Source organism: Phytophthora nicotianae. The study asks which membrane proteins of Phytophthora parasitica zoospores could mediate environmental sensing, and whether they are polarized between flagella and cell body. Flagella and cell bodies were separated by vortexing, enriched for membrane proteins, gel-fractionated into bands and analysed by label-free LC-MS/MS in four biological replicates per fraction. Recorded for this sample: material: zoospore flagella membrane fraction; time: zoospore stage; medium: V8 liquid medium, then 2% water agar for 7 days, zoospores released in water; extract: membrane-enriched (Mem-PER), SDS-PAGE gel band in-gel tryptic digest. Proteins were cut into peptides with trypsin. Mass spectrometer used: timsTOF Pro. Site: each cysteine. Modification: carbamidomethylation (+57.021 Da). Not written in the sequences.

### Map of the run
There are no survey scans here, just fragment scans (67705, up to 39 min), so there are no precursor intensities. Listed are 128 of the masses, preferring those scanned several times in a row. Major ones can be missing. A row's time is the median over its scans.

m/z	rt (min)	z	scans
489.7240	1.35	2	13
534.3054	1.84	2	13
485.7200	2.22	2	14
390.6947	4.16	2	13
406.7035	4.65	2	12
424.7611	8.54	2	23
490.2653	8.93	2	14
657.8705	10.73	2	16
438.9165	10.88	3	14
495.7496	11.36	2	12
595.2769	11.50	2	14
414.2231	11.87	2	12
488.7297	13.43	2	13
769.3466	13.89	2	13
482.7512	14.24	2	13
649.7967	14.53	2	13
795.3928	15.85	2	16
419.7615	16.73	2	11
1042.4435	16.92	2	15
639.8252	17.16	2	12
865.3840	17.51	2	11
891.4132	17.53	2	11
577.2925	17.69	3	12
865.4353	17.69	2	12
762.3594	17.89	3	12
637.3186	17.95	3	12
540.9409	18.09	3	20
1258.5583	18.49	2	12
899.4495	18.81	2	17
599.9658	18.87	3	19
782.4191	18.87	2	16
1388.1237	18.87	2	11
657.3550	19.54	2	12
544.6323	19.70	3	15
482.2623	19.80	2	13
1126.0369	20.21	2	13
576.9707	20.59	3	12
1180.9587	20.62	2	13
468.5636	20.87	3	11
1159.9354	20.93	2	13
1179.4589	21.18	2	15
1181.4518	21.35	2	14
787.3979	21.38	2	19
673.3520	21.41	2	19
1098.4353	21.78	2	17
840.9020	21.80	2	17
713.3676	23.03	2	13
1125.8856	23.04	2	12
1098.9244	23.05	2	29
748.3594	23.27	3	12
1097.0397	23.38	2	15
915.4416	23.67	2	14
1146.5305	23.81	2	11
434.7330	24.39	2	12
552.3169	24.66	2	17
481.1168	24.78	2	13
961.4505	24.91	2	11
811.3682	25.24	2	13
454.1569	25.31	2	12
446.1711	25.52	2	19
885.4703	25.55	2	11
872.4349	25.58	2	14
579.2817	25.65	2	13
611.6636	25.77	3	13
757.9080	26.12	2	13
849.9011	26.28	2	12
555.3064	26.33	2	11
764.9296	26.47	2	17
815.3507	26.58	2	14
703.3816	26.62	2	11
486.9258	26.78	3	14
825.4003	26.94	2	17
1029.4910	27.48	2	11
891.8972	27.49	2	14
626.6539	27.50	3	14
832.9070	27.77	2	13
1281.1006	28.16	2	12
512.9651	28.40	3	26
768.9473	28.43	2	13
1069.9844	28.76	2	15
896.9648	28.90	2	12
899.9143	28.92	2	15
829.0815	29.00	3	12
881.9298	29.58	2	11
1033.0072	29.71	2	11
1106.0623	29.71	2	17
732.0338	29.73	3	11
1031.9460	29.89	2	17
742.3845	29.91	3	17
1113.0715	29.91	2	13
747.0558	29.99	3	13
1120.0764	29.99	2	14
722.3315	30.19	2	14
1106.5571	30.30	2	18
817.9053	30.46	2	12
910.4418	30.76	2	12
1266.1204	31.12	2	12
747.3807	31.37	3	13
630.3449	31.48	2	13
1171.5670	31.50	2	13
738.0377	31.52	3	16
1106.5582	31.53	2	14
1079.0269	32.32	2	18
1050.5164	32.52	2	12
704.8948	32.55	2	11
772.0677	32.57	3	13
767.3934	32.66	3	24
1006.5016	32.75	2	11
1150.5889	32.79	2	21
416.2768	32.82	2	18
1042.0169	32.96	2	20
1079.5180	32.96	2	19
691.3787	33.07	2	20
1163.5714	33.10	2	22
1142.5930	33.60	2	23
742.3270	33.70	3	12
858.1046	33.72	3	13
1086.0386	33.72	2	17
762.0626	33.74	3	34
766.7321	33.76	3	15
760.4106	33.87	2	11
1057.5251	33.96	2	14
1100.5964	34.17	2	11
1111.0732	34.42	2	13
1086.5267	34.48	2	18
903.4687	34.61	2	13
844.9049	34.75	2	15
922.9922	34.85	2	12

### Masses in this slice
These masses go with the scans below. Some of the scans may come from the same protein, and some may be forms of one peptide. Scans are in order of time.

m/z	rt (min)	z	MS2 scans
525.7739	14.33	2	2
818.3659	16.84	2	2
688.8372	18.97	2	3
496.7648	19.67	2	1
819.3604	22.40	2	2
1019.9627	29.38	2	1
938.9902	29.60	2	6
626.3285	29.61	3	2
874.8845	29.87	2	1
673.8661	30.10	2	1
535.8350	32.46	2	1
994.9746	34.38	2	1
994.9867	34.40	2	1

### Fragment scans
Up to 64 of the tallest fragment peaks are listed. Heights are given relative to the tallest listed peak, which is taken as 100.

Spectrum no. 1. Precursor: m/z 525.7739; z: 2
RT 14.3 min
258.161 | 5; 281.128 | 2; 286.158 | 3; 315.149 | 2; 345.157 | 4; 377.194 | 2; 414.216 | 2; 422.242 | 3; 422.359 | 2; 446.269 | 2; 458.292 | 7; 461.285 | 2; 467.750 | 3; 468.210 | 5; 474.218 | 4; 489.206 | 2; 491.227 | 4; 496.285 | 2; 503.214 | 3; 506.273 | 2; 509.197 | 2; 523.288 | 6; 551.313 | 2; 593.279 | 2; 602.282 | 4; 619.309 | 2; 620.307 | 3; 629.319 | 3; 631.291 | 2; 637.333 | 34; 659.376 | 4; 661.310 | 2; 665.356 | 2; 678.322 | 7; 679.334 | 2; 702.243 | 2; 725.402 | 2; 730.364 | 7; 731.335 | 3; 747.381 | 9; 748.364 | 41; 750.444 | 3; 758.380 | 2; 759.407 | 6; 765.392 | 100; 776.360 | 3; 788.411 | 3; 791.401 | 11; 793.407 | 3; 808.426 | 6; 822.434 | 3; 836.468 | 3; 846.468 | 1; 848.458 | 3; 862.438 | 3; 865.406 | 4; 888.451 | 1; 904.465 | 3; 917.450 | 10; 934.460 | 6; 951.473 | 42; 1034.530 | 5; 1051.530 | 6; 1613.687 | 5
What each peak is: a2 at 258.161; b2 at 286.158; int. WQ at 315.149; b3 at 414.216; y3 at 422.242; int. QNTF at 491.227; y4 at 523.288; y5-NH3 at 620.307; y5 at 637.333; y6-H2O at 747.381; y6-NH3 at 748.364; y6 at 765.392; y7 at 951.473
ID: VWQNTFQK
Confidence: firm
Other possibilities: nothing close
From: Alpha-N-acetylglucosaminidase (AM587_10007293, A0A0W8CDW4)

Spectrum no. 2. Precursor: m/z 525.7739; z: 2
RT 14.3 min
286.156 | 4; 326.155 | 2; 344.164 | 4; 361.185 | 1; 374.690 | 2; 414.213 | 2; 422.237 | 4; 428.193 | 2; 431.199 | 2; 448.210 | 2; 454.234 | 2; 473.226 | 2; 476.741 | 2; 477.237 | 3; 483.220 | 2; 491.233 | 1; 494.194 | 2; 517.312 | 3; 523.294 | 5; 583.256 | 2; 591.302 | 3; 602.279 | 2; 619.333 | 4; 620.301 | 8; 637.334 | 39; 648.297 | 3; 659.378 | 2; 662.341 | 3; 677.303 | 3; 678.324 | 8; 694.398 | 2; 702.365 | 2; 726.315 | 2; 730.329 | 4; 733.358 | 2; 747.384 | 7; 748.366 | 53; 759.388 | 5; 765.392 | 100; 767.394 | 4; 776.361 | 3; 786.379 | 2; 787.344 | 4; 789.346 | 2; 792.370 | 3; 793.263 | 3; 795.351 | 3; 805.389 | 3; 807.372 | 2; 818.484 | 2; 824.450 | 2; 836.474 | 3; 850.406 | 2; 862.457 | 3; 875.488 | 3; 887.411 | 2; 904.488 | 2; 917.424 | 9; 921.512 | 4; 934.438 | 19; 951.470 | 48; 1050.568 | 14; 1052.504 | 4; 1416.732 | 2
The same precursor as scan 1 and at about the same time. Shared peaks include scan 1's b2, b3, y3, y4, y5, y6 and y7.
What each peak is: b2 at 286.156; y6-NH3(2+) at 374.690; b3 at 414.213; y3 at 422.237; y4 at 523.294; y5-NH3 at 620.301; y5 at 637.334; y6-H2O at 747.384; y6-NH3 at 748.366; y6 at 765.392; b6 at 776.361; b7-NH3 at 887.411; y7-NH3 at 934.438; y7 at 951.470
ID: VWQNTFQK
Confidence: firm
Other possibilities: nothing close
From: Alpha-N-acetylglucosaminidase (AM587_10007293, A0A0W8CDW4)

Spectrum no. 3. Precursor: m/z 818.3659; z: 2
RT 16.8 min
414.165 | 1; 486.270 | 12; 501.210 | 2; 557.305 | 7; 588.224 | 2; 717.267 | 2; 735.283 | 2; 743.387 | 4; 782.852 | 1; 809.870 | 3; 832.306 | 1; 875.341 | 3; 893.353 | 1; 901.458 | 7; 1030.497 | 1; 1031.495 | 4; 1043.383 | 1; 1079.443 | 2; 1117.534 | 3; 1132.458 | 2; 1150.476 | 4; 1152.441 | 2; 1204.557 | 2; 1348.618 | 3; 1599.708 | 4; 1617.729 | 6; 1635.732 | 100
What each peak is: b5-H2O at 414.165; y4 at 486.270; y5 at 557.305; b7-H2O at 588.224; b8-H2O at 717.267; b8 at 735.283; y6 at 743.387; b10-H2O at 875.341; b10 at 893.353; y8 at 901.458; y9 at 1030.497; b11 at 1079.443; y10 at 1117.534; b12-H2O at 1132.458; b12 at 1150.476; y11 at 1204.557; y13 at 1348.618; prec at 1635.732
ID: EGTSGSSEGTWAPVDR
Confidence: firm
Other possibilities: nothing close
From: Bromo domain-containing protein (AM588_10005688, A0A0W8DCW9)

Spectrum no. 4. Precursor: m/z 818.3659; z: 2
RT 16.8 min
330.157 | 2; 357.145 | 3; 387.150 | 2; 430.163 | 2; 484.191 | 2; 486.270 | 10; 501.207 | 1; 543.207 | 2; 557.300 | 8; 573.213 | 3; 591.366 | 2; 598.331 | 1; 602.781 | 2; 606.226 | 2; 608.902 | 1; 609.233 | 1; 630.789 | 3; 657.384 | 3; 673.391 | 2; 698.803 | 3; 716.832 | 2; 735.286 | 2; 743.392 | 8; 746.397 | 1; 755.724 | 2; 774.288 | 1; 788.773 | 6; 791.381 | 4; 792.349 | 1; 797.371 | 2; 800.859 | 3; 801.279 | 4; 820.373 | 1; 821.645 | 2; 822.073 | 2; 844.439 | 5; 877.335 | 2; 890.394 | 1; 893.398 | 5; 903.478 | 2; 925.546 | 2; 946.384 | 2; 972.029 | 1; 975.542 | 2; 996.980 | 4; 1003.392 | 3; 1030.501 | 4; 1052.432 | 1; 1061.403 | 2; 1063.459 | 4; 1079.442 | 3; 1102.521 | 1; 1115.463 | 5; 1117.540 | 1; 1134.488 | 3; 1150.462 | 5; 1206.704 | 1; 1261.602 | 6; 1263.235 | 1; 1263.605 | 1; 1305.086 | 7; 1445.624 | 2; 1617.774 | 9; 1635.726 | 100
The same precursor as scan 3 and at about the same time. Shared peaks include that scan's b8, b11, b12, y4, y5, y6, y9 and y10.
What each peak is: b4-H2O at 357.145; y4 at 486.270; b6-H2O at 501.207; y5 at 557.300; y11(2+) at 602.781; b7 at 606.226; y14-NH3(2+) at 716.832; b8 at 735.286; y6 at 743.392; b9-H2O at 774.288; y7 at 844.439; y9 at 1030.501; b11-H2O at 1061.403; b11 at 1079.442; y10 at 1117.540; b12 at 1150.462; y12 at 1261.602
ID: EGTSGSSEGTWAPVDR
Confidence: firm
Other possibilities: nothing close
From: Bromo domain-containing protein (AM588_10005688, A0A0W8DCW9)

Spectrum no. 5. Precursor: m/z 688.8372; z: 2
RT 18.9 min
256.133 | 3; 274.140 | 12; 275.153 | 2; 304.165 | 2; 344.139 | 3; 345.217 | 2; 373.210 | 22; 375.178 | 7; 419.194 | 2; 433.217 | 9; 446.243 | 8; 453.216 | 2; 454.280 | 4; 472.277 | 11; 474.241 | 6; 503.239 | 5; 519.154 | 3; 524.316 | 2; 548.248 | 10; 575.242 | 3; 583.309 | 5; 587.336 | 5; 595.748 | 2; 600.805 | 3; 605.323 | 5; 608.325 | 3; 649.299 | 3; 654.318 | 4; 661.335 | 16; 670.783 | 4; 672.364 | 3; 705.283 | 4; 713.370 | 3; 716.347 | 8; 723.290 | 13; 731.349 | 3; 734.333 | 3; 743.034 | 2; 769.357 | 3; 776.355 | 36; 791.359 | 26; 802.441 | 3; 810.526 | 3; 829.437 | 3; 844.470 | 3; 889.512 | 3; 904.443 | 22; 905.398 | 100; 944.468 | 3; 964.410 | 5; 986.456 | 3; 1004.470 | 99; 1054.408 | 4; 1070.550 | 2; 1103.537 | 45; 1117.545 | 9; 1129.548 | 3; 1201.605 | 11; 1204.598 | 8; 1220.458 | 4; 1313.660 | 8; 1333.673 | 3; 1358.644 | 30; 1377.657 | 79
What each peak is: b3-H2O at 256.133; b3 at 274.140; a4 at 345.217; b4 at 373.210; y4 at 433.217; b5 at 472.277; y5 at 548.248; b6-H2O at 583.309; y6 at 661.335; b7 at 716.347; y7 at 776.355; b8 at 829.437; y8 at 905.398; b9 at 944.468; y9-H2O at 986.456; y9 at 1004.470; y10 at 1103.537
ID: SSVVVEDLDSGNR
Confidence: firm
Other possibilities: nothing close
From: Bromo domain-containing protein (AM588_10005688, A0A0W8DCW9)
Probably co-isolated: IM(ox)NVIGESVDER, charge 2, m/z 689.34; its peaks: y2 at 304.165; b4 at 474.241; y6 at 734.333; y7 at 791.359; y8 at 904.443; y10 at 1117.545

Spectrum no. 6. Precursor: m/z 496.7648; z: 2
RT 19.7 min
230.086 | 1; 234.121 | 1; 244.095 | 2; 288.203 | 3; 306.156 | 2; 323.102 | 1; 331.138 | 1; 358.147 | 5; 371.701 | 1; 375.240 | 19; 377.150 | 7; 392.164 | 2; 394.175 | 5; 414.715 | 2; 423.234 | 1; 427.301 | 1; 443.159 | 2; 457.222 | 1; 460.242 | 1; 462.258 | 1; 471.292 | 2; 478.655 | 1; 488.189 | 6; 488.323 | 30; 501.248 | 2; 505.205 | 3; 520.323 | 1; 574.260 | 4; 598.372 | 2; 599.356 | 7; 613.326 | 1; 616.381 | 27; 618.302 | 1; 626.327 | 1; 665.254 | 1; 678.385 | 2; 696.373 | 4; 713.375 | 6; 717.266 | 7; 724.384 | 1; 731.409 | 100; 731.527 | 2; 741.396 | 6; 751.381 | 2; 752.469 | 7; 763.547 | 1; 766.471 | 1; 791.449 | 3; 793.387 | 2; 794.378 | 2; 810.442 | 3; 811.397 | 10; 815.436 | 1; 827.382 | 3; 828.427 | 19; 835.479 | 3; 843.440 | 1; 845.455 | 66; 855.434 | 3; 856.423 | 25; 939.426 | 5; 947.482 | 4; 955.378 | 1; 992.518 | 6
What each peak is: a2 at 234.121; int. DQ at 244.095; y2 at 288.203; y3 at 375.240; b3 at 377.150; y7-NH3(2+) at 414.715; y7(2+) at 423.234; y4-NH3 at 471.292; b4-NH3 at 488.189; y4 at 488.323; b4 at 505.205; y5-H2O at 598.372; y5-NH3 at 599.356; y5 at 616.381; b5 at 618.302; y6 at 731.409; y7-NH3 at 828.427; y7 at 845.455; prec at 992.518
ID: FNDQISLR
Confidence: firm
Other possibilities: nothing close
From: Alpha-N-acetylglucosaminidase (AM587_10007293, A0A0W8CDW4)

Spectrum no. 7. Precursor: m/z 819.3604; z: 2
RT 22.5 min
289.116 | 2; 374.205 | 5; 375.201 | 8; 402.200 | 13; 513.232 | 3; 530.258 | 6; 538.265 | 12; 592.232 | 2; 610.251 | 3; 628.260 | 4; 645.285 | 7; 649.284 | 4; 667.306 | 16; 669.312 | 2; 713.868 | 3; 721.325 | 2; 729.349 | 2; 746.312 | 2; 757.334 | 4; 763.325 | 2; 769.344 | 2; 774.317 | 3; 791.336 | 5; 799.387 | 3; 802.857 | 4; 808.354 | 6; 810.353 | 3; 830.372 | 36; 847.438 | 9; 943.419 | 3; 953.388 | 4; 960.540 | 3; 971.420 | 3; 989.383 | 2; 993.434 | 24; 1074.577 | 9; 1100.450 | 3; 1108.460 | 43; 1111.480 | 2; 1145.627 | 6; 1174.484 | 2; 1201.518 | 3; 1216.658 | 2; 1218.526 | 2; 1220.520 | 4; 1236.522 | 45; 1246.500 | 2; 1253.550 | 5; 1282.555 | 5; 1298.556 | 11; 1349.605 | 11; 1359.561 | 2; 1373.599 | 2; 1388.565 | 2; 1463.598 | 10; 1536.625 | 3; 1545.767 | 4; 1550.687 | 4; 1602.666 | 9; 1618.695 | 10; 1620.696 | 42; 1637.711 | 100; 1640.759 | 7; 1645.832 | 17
What each peak is: b3 at 289.116; a4 at 374.205; y3 at 375.201; b4 at 402.200; b5-NH3 at 513.232; b5 at 530.258; y4 at 538.265; y9-NH3(2+) at 610.251; b6-NH3 at 628.260; b6 at 645.285; y5 at 667.306; b7 at 808.354; prec-H2O(2+) at 810.353; y6 at 830.372; a8 at 943.419; b8 at 971.420; y7 at 993.434; b9 at 1100.450; y8 at 1108.460; y9-H2O at 1218.526; y9 at 1236.522; b10-NH3 at 1246.500; y10 at 1349.605; b12 at 1463.598; y12 at 1550.687; prec at 1637.711
ID: SSNLQDYYEYEAR
Confidence: firm
Other possibilities: nothing close
From: Alpha-N-acetylglucosaminidase (AM587_10007293, A0A0W8CDW4)

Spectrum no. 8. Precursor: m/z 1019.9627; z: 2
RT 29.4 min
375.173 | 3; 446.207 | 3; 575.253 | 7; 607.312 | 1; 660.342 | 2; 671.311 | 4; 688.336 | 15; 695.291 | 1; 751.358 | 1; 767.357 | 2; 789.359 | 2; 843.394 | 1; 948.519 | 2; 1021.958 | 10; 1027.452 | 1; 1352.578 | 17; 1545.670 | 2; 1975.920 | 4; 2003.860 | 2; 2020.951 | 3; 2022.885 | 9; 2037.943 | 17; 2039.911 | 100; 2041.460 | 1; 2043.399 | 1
What each peak is: y15-H2O(2+) at 789.359
ID: TNDIN(deam)DVATM(ox)IDEADGVTK
Confidence: speculative
Other possibilities: TN(deam)DINDVATM(ox)IDEADGVTK (speculative); TNDINDVATM(ox)IDEADGVTK isolated at M+1 (speculative)
A deamidated peptide is hard to tell from a heavier isotope of the unmodified one.
From: Importin subunit alpha (L914_00760, W2M2C8), if the peptide is right

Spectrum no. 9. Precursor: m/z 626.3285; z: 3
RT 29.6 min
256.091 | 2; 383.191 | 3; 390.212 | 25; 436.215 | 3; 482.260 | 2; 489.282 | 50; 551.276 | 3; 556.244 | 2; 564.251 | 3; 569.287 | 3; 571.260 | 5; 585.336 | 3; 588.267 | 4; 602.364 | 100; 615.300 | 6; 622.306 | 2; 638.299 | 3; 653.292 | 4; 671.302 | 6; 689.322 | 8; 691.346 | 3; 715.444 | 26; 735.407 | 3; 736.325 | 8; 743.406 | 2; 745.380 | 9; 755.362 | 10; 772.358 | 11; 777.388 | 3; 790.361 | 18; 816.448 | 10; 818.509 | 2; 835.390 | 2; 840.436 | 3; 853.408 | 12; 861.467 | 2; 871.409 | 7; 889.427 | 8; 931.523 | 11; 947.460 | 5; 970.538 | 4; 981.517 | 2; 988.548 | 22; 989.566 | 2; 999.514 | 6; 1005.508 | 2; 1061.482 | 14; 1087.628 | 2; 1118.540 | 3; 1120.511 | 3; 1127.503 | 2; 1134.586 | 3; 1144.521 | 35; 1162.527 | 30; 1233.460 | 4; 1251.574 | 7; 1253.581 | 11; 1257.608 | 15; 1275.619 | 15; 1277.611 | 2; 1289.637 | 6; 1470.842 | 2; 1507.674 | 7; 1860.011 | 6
What each peak is: y3 at 390.212; y4 at 489.282; y5-NH3 at 585.336; b5 at 588.267; y5 at 602.364; b6-H2O at 671.302; b6 at 689.322; y6 at 715.444; y14-H2O(2+) at 735.407; b7-H2O at 772.358; b7 at 790.361; b8-H2O at 871.409; b8 at 889.427; y8 at 931.523; y9-H2O at 970.538; y9 at 988.548; b10 at 1061.482; y10 at 1087.628; b11-H2O at 1144.521; b11 at 1162.527; b12-H2O at 1257.608; b12 at 1275.619
ID: EPYPTTTVGDTLIVSQR
Confidence: firm
Other possibilities: nothing close
From: Alpha-N-acetylglucosaminidase (AM587_10007293, A0A0W8CDW4)

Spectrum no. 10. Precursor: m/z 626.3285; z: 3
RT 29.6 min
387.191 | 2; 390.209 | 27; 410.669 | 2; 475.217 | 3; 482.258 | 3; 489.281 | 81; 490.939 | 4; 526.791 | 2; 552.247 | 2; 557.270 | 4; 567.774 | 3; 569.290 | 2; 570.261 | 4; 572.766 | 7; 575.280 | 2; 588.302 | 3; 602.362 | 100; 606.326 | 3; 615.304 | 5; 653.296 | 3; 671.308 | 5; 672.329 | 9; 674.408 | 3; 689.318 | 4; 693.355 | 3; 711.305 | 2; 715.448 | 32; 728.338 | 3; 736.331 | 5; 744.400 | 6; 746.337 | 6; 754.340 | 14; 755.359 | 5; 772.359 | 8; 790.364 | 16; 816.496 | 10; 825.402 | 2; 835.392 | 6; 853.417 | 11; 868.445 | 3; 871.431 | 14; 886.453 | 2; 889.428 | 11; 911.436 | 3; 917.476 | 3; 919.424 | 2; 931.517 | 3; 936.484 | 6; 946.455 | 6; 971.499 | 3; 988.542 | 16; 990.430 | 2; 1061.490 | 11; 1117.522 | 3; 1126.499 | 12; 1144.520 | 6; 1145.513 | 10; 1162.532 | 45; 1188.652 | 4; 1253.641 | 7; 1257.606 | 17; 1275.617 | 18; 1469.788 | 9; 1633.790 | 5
Same precursor as scan 9 and at about the same time. The peaks in common include that scan's b11, b12, y3, y4, y5, y6, y8 and y9.
What each peak is: int. GDTL at 387.191; y3 at 390.209; y4 at 489.281; b5-H2O at 570.261; y5 at 602.362; b6-H2O at 671.308; b6 at 689.318; y6 at 715.448; y14(2+) at 744.400; b7-H2O at 772.359; b7 at 790.364; y7 at 816.496; b8-H2O at 871.431; b8 at 889.428; y8 at 931.517; b9 at 946.455; y9 at 988.542; b10 at 1061.490; b11-H2O at 1144.520; b11 at 1162.532; y11 at 1188.652; b12-H2O at 1257.606; b12 at 1275.617; y14-H2O at 1469.788
ID: EPYPTTTVGDTLIVSQR
Confidence: firm
Other possibilities: nothing close
From: Alpha-N-acetylglucosaminidase (AM587_10007293, A0A0W8CDW4)

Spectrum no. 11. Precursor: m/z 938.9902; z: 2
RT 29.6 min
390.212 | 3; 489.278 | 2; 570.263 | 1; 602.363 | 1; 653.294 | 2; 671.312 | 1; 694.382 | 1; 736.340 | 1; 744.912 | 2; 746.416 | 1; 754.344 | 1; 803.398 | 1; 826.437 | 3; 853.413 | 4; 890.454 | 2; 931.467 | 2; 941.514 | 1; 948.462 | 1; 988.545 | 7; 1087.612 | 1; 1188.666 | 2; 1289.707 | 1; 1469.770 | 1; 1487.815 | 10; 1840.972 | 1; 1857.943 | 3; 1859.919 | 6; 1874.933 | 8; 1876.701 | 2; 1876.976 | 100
Same neutral mass as scan 9, in a different charge state and at about the same time. The peaks in common include that scan's y3, y4, y5, y9 and y10.
What each peak is: y3 at 390.212; y4 at 489.278; b5-H2O at 570.263; y5 at 602.363; b6-H2O at 671.312; y9 at 988.545; y10 at 1087.612; y11 at 1188.666; y12 at 1289.707; b14-H2O at 1469.770; y14 at 1487.815; prec at 1876.976
ID: EPYPTTTVGDTLIVSQR
Confidence: firm
Other possibilities: nothing close
From: Alpha-N-acetylglucosaminidase (AM587_10007293, A0A0W8CDW4)

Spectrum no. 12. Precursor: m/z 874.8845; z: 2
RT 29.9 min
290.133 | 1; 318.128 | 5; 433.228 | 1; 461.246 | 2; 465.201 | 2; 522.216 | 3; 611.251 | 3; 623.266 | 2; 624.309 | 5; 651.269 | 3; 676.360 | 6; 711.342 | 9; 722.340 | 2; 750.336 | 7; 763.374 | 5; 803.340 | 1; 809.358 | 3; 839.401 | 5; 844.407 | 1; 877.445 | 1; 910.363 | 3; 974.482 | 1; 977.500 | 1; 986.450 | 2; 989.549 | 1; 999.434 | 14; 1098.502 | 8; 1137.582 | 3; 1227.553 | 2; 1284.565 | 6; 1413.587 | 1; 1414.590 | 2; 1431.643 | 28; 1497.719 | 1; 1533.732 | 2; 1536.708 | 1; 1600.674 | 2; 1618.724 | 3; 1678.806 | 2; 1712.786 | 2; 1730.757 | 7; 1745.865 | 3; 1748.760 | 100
What each peak is: a2 at 290.133; b2 at 318.128; y4 at 461.246; b3 at 465.201; b4 at 522.216; a5 at 623.266; y5 at 624.309; b5 at 651.269; y6 at 711.342; a6 at 722.340; b6 at 750.336; y13(2+) at 809.358; y7 at 839.401; b7 at 910.363; y8 at 999.434; y9 at 1098.502; y10 at 1227.553; y11 at 1284.565; y12-NH3 at 1414.590; y12 at 1431.643; y13-NH3 at 1600.674; prec at 1748.760
ID: MWFGEVCQSYTQGR
Confidence: firm
Other possibilities: nothing close
From: Alpha-N-acetylglucosaminidase (AM587_10007293, A0A0W8CDW4)

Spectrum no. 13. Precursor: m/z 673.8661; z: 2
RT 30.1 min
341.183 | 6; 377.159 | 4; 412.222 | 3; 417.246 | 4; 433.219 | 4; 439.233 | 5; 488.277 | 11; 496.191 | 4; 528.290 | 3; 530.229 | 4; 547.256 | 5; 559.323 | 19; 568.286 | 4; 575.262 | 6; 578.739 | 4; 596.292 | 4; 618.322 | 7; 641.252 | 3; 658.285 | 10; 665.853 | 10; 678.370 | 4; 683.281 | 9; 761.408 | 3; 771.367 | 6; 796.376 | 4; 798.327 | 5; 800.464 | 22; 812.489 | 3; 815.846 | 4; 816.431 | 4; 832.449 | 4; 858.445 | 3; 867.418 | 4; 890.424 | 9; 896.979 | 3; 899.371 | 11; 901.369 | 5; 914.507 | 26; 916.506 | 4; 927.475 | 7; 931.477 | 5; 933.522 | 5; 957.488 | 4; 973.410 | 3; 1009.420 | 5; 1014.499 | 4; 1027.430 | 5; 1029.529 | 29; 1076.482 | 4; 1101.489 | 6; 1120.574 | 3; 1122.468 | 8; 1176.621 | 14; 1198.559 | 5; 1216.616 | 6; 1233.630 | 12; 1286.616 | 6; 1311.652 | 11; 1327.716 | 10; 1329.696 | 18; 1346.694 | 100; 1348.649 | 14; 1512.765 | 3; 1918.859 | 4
What each peak is: y3 at 417.246; y4 at 488.277; b5-NH3 at 530.229; b5 at 547.256; y5 at 559.323; b6-NH3 at 658.285; b7-NH3 at 771.367; y7 at 800.464; y8 at 914.507; y9 at 1029.529; y10 at 1176.621; y11-NH3 at 1216.616; y11 at 1233.630
ID: IGFDNQLAAIER
Confidence: good
Other possibilities: nothing close
From: Coiled-coil domain-containing protein (AM587_10005706, A0A0W8BYT0)

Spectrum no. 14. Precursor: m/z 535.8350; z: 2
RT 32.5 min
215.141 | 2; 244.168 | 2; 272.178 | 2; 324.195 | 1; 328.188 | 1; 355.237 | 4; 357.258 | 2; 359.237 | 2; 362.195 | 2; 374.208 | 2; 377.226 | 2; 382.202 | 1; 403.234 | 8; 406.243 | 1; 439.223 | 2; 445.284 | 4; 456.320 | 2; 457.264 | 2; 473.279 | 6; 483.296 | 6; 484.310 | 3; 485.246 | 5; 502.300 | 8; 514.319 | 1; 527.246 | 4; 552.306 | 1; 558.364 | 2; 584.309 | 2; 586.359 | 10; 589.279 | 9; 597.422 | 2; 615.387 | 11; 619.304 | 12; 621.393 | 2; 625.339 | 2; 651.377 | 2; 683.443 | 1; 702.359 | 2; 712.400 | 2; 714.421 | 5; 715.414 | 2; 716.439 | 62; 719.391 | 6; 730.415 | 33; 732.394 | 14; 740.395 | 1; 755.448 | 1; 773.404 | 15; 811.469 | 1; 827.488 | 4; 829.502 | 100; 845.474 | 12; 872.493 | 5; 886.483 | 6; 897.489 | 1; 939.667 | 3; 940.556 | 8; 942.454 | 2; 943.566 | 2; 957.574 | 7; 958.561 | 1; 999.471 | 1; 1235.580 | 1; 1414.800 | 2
What each peak is: y2 at 244.168; b3 at 355.237; int. LPY at 374.208; y4 at 456.320; int. LPYV at 473.279; b6 at 714.421; y6 at 716.439; b7 at 827.488; y7 at 829.502; y8-NH3 at 940.556; y8 at 957.574
ID: LQLPYVLPK
Confidence: fair
Other possibilities: nothing close
From: Alpha-N-acetylglucosaminidase (AM587_10007293, A0A0W8CDW4), if the peptide is right
Probably co-isolated: EIVDLVLDR, charge 2, m/z 536.31; its peaks: y3 at 403.234; y4 at 502.300; y5 at 615.387; y6 at 730.415

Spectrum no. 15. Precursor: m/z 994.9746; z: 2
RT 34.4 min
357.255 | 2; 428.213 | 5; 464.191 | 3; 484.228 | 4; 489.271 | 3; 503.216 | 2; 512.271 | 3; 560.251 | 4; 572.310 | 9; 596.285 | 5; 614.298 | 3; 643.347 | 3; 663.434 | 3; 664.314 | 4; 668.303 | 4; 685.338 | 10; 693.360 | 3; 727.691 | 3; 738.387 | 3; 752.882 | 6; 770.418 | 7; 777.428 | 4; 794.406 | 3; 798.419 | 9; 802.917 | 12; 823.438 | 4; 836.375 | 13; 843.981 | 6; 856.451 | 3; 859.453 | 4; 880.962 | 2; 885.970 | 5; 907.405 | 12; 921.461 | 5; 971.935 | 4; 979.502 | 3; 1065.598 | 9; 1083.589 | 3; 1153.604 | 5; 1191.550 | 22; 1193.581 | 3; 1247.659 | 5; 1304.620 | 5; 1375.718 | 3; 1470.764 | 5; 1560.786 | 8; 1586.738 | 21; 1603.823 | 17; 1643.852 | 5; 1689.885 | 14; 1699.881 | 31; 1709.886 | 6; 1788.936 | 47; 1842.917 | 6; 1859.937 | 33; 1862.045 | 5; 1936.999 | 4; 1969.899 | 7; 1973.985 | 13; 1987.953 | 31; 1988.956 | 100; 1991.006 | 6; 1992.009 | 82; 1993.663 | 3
What each peak is: b4 at 428.213; y3 at 464.191; y4-NH3 at 560.251; y11(2+) at 596.285; b5 at 614.298; y5 at 664.314; b6-NH3 at 668.303; b6 at 685.338; b7 at 798.419; y7 at 836.375; y8 at 907.405; y17-H2O(2+) at 921.461; b11 at 1153.604; y11 at 1191.550; b12-NH3 at 1193.581; y12 at 1304.620; y17-NH3 at 1842.917; y17 at 1859.937; prec at 1988.956
ID: EQAVWALGNIAGDSIECR
Confidence: firm
Other possibilities: nothing close
From: Importin subunit alpha (L914_00760, W2M2C8)

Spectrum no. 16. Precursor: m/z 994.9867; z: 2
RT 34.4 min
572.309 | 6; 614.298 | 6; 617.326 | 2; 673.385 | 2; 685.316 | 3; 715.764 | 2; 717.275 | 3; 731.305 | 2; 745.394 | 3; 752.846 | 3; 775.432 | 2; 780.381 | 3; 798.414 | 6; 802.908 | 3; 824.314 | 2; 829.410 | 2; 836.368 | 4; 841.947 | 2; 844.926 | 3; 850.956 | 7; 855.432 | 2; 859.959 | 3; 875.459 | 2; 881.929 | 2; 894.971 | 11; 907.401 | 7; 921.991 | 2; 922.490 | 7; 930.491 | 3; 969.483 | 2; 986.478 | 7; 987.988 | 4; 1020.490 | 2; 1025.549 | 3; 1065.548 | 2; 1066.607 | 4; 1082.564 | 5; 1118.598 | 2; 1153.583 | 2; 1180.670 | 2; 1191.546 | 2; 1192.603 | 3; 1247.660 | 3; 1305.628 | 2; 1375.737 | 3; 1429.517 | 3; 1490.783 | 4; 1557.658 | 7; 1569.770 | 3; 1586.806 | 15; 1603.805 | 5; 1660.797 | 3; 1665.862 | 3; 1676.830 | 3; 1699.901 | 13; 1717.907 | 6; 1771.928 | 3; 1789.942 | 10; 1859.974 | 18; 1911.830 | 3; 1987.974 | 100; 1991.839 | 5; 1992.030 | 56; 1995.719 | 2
The same precursor as scan 15 and at about the same time. The peaks in common include scan 15's b5, b7, b11, y7, y8 and y11.
What each peak is: b5 at 614.298; b7 at 798.414; y7 at 836.368; b8 at 855.432; y8 at 907.401; b9 at 969.483; prec-NH3(2+) at 986.478; y9 at 1020.490; b10-NH3 at 1065.548; b10 at 1082.564; b11 at 1153.583; y11 at 1191.546; b12-H2O at 1192.603; y15 at 1660.797
ID: EQAVWALGNIAGDSIECR
Confidence: good
Other possibilities: nothing close
From: Importin subunit alpha (L914_00760, W2M2C8)

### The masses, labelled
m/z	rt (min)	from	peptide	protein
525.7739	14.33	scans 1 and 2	VWQNTFQK	Alpha-N-acetylglucosaminidase (A0A0W8CDW4)
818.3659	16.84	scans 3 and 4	EGTSGSSEGTWAPVDR	Bromo domain-containing protein (A0A0W8DCW9)
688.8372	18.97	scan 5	SSVVVEDLDSGNR	Bromo domain-containing protein (A0A0W8DCW9)
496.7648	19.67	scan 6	FNDQISLR	Alpha-N-acetylglucosaminidase (A0A0W8CDW4)
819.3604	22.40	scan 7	SSNLQDYYEYEAR	Alpha-N-acetylglucosaminidase (A0A0W8CDW4)
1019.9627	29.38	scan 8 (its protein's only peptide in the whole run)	TNDIN(deam)DVATM(ox)IDEADGVTK (only a guess)	Importin subunit alpha (W2M2C8), if the peptide is right (rests on one peptide)
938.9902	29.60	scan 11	EPYPTTTVGDTLIVSQR	Alpha-N-acetylglucosaminidase (A0A0W8CDW4)
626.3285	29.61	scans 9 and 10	EPYPTTTVGDTLIVSQR	Alpha-N-acetylglucosaminidase (A0A0W8CDW4)
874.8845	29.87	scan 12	MWFGEVCQSYTQGR	Alpha-N-acetylglucosaminidase (A0A0W8CDW4)
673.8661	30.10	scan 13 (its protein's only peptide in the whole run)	IGFDNQLAAIER	Coiled-coil domain-containing protein (A0A0W8BYT0) (rests on one peptide)
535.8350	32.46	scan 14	LQLPYVLPK (uncertain)	Alpha-N-acetylglucosaminidase (A0A0W8CDW4), if the peptide is right
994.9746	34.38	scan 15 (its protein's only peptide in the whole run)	EQAVWALGNIAGDSIECR	Importin subunit alpha (W2M2C8) (rests on one peptide)
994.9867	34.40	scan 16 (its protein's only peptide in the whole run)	EQAVWALGNIAGDSIECR	Importin subunit alpha (W2M2C8) (rests on one peptide)

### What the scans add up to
- Scans 1, 2, 6, 7, 9, 10, 11 and 12: 5 peptides of Alpha-N-acetylglucosaminidase (AM587_10007293, A0A0W8CDW4). These scans cover residues 51-58, 178-185, 650-662, 698-711 and 734-750 of its 772 residues. Scan 14 may belong here too.
- Scans 3, 4 and 5: 2 peptides of Bromo domain-containing protein (AM588_10005688, A0A0W8DCW9). These scans cover residues 1069-1081 and 1238-1253 of its 1761 residues.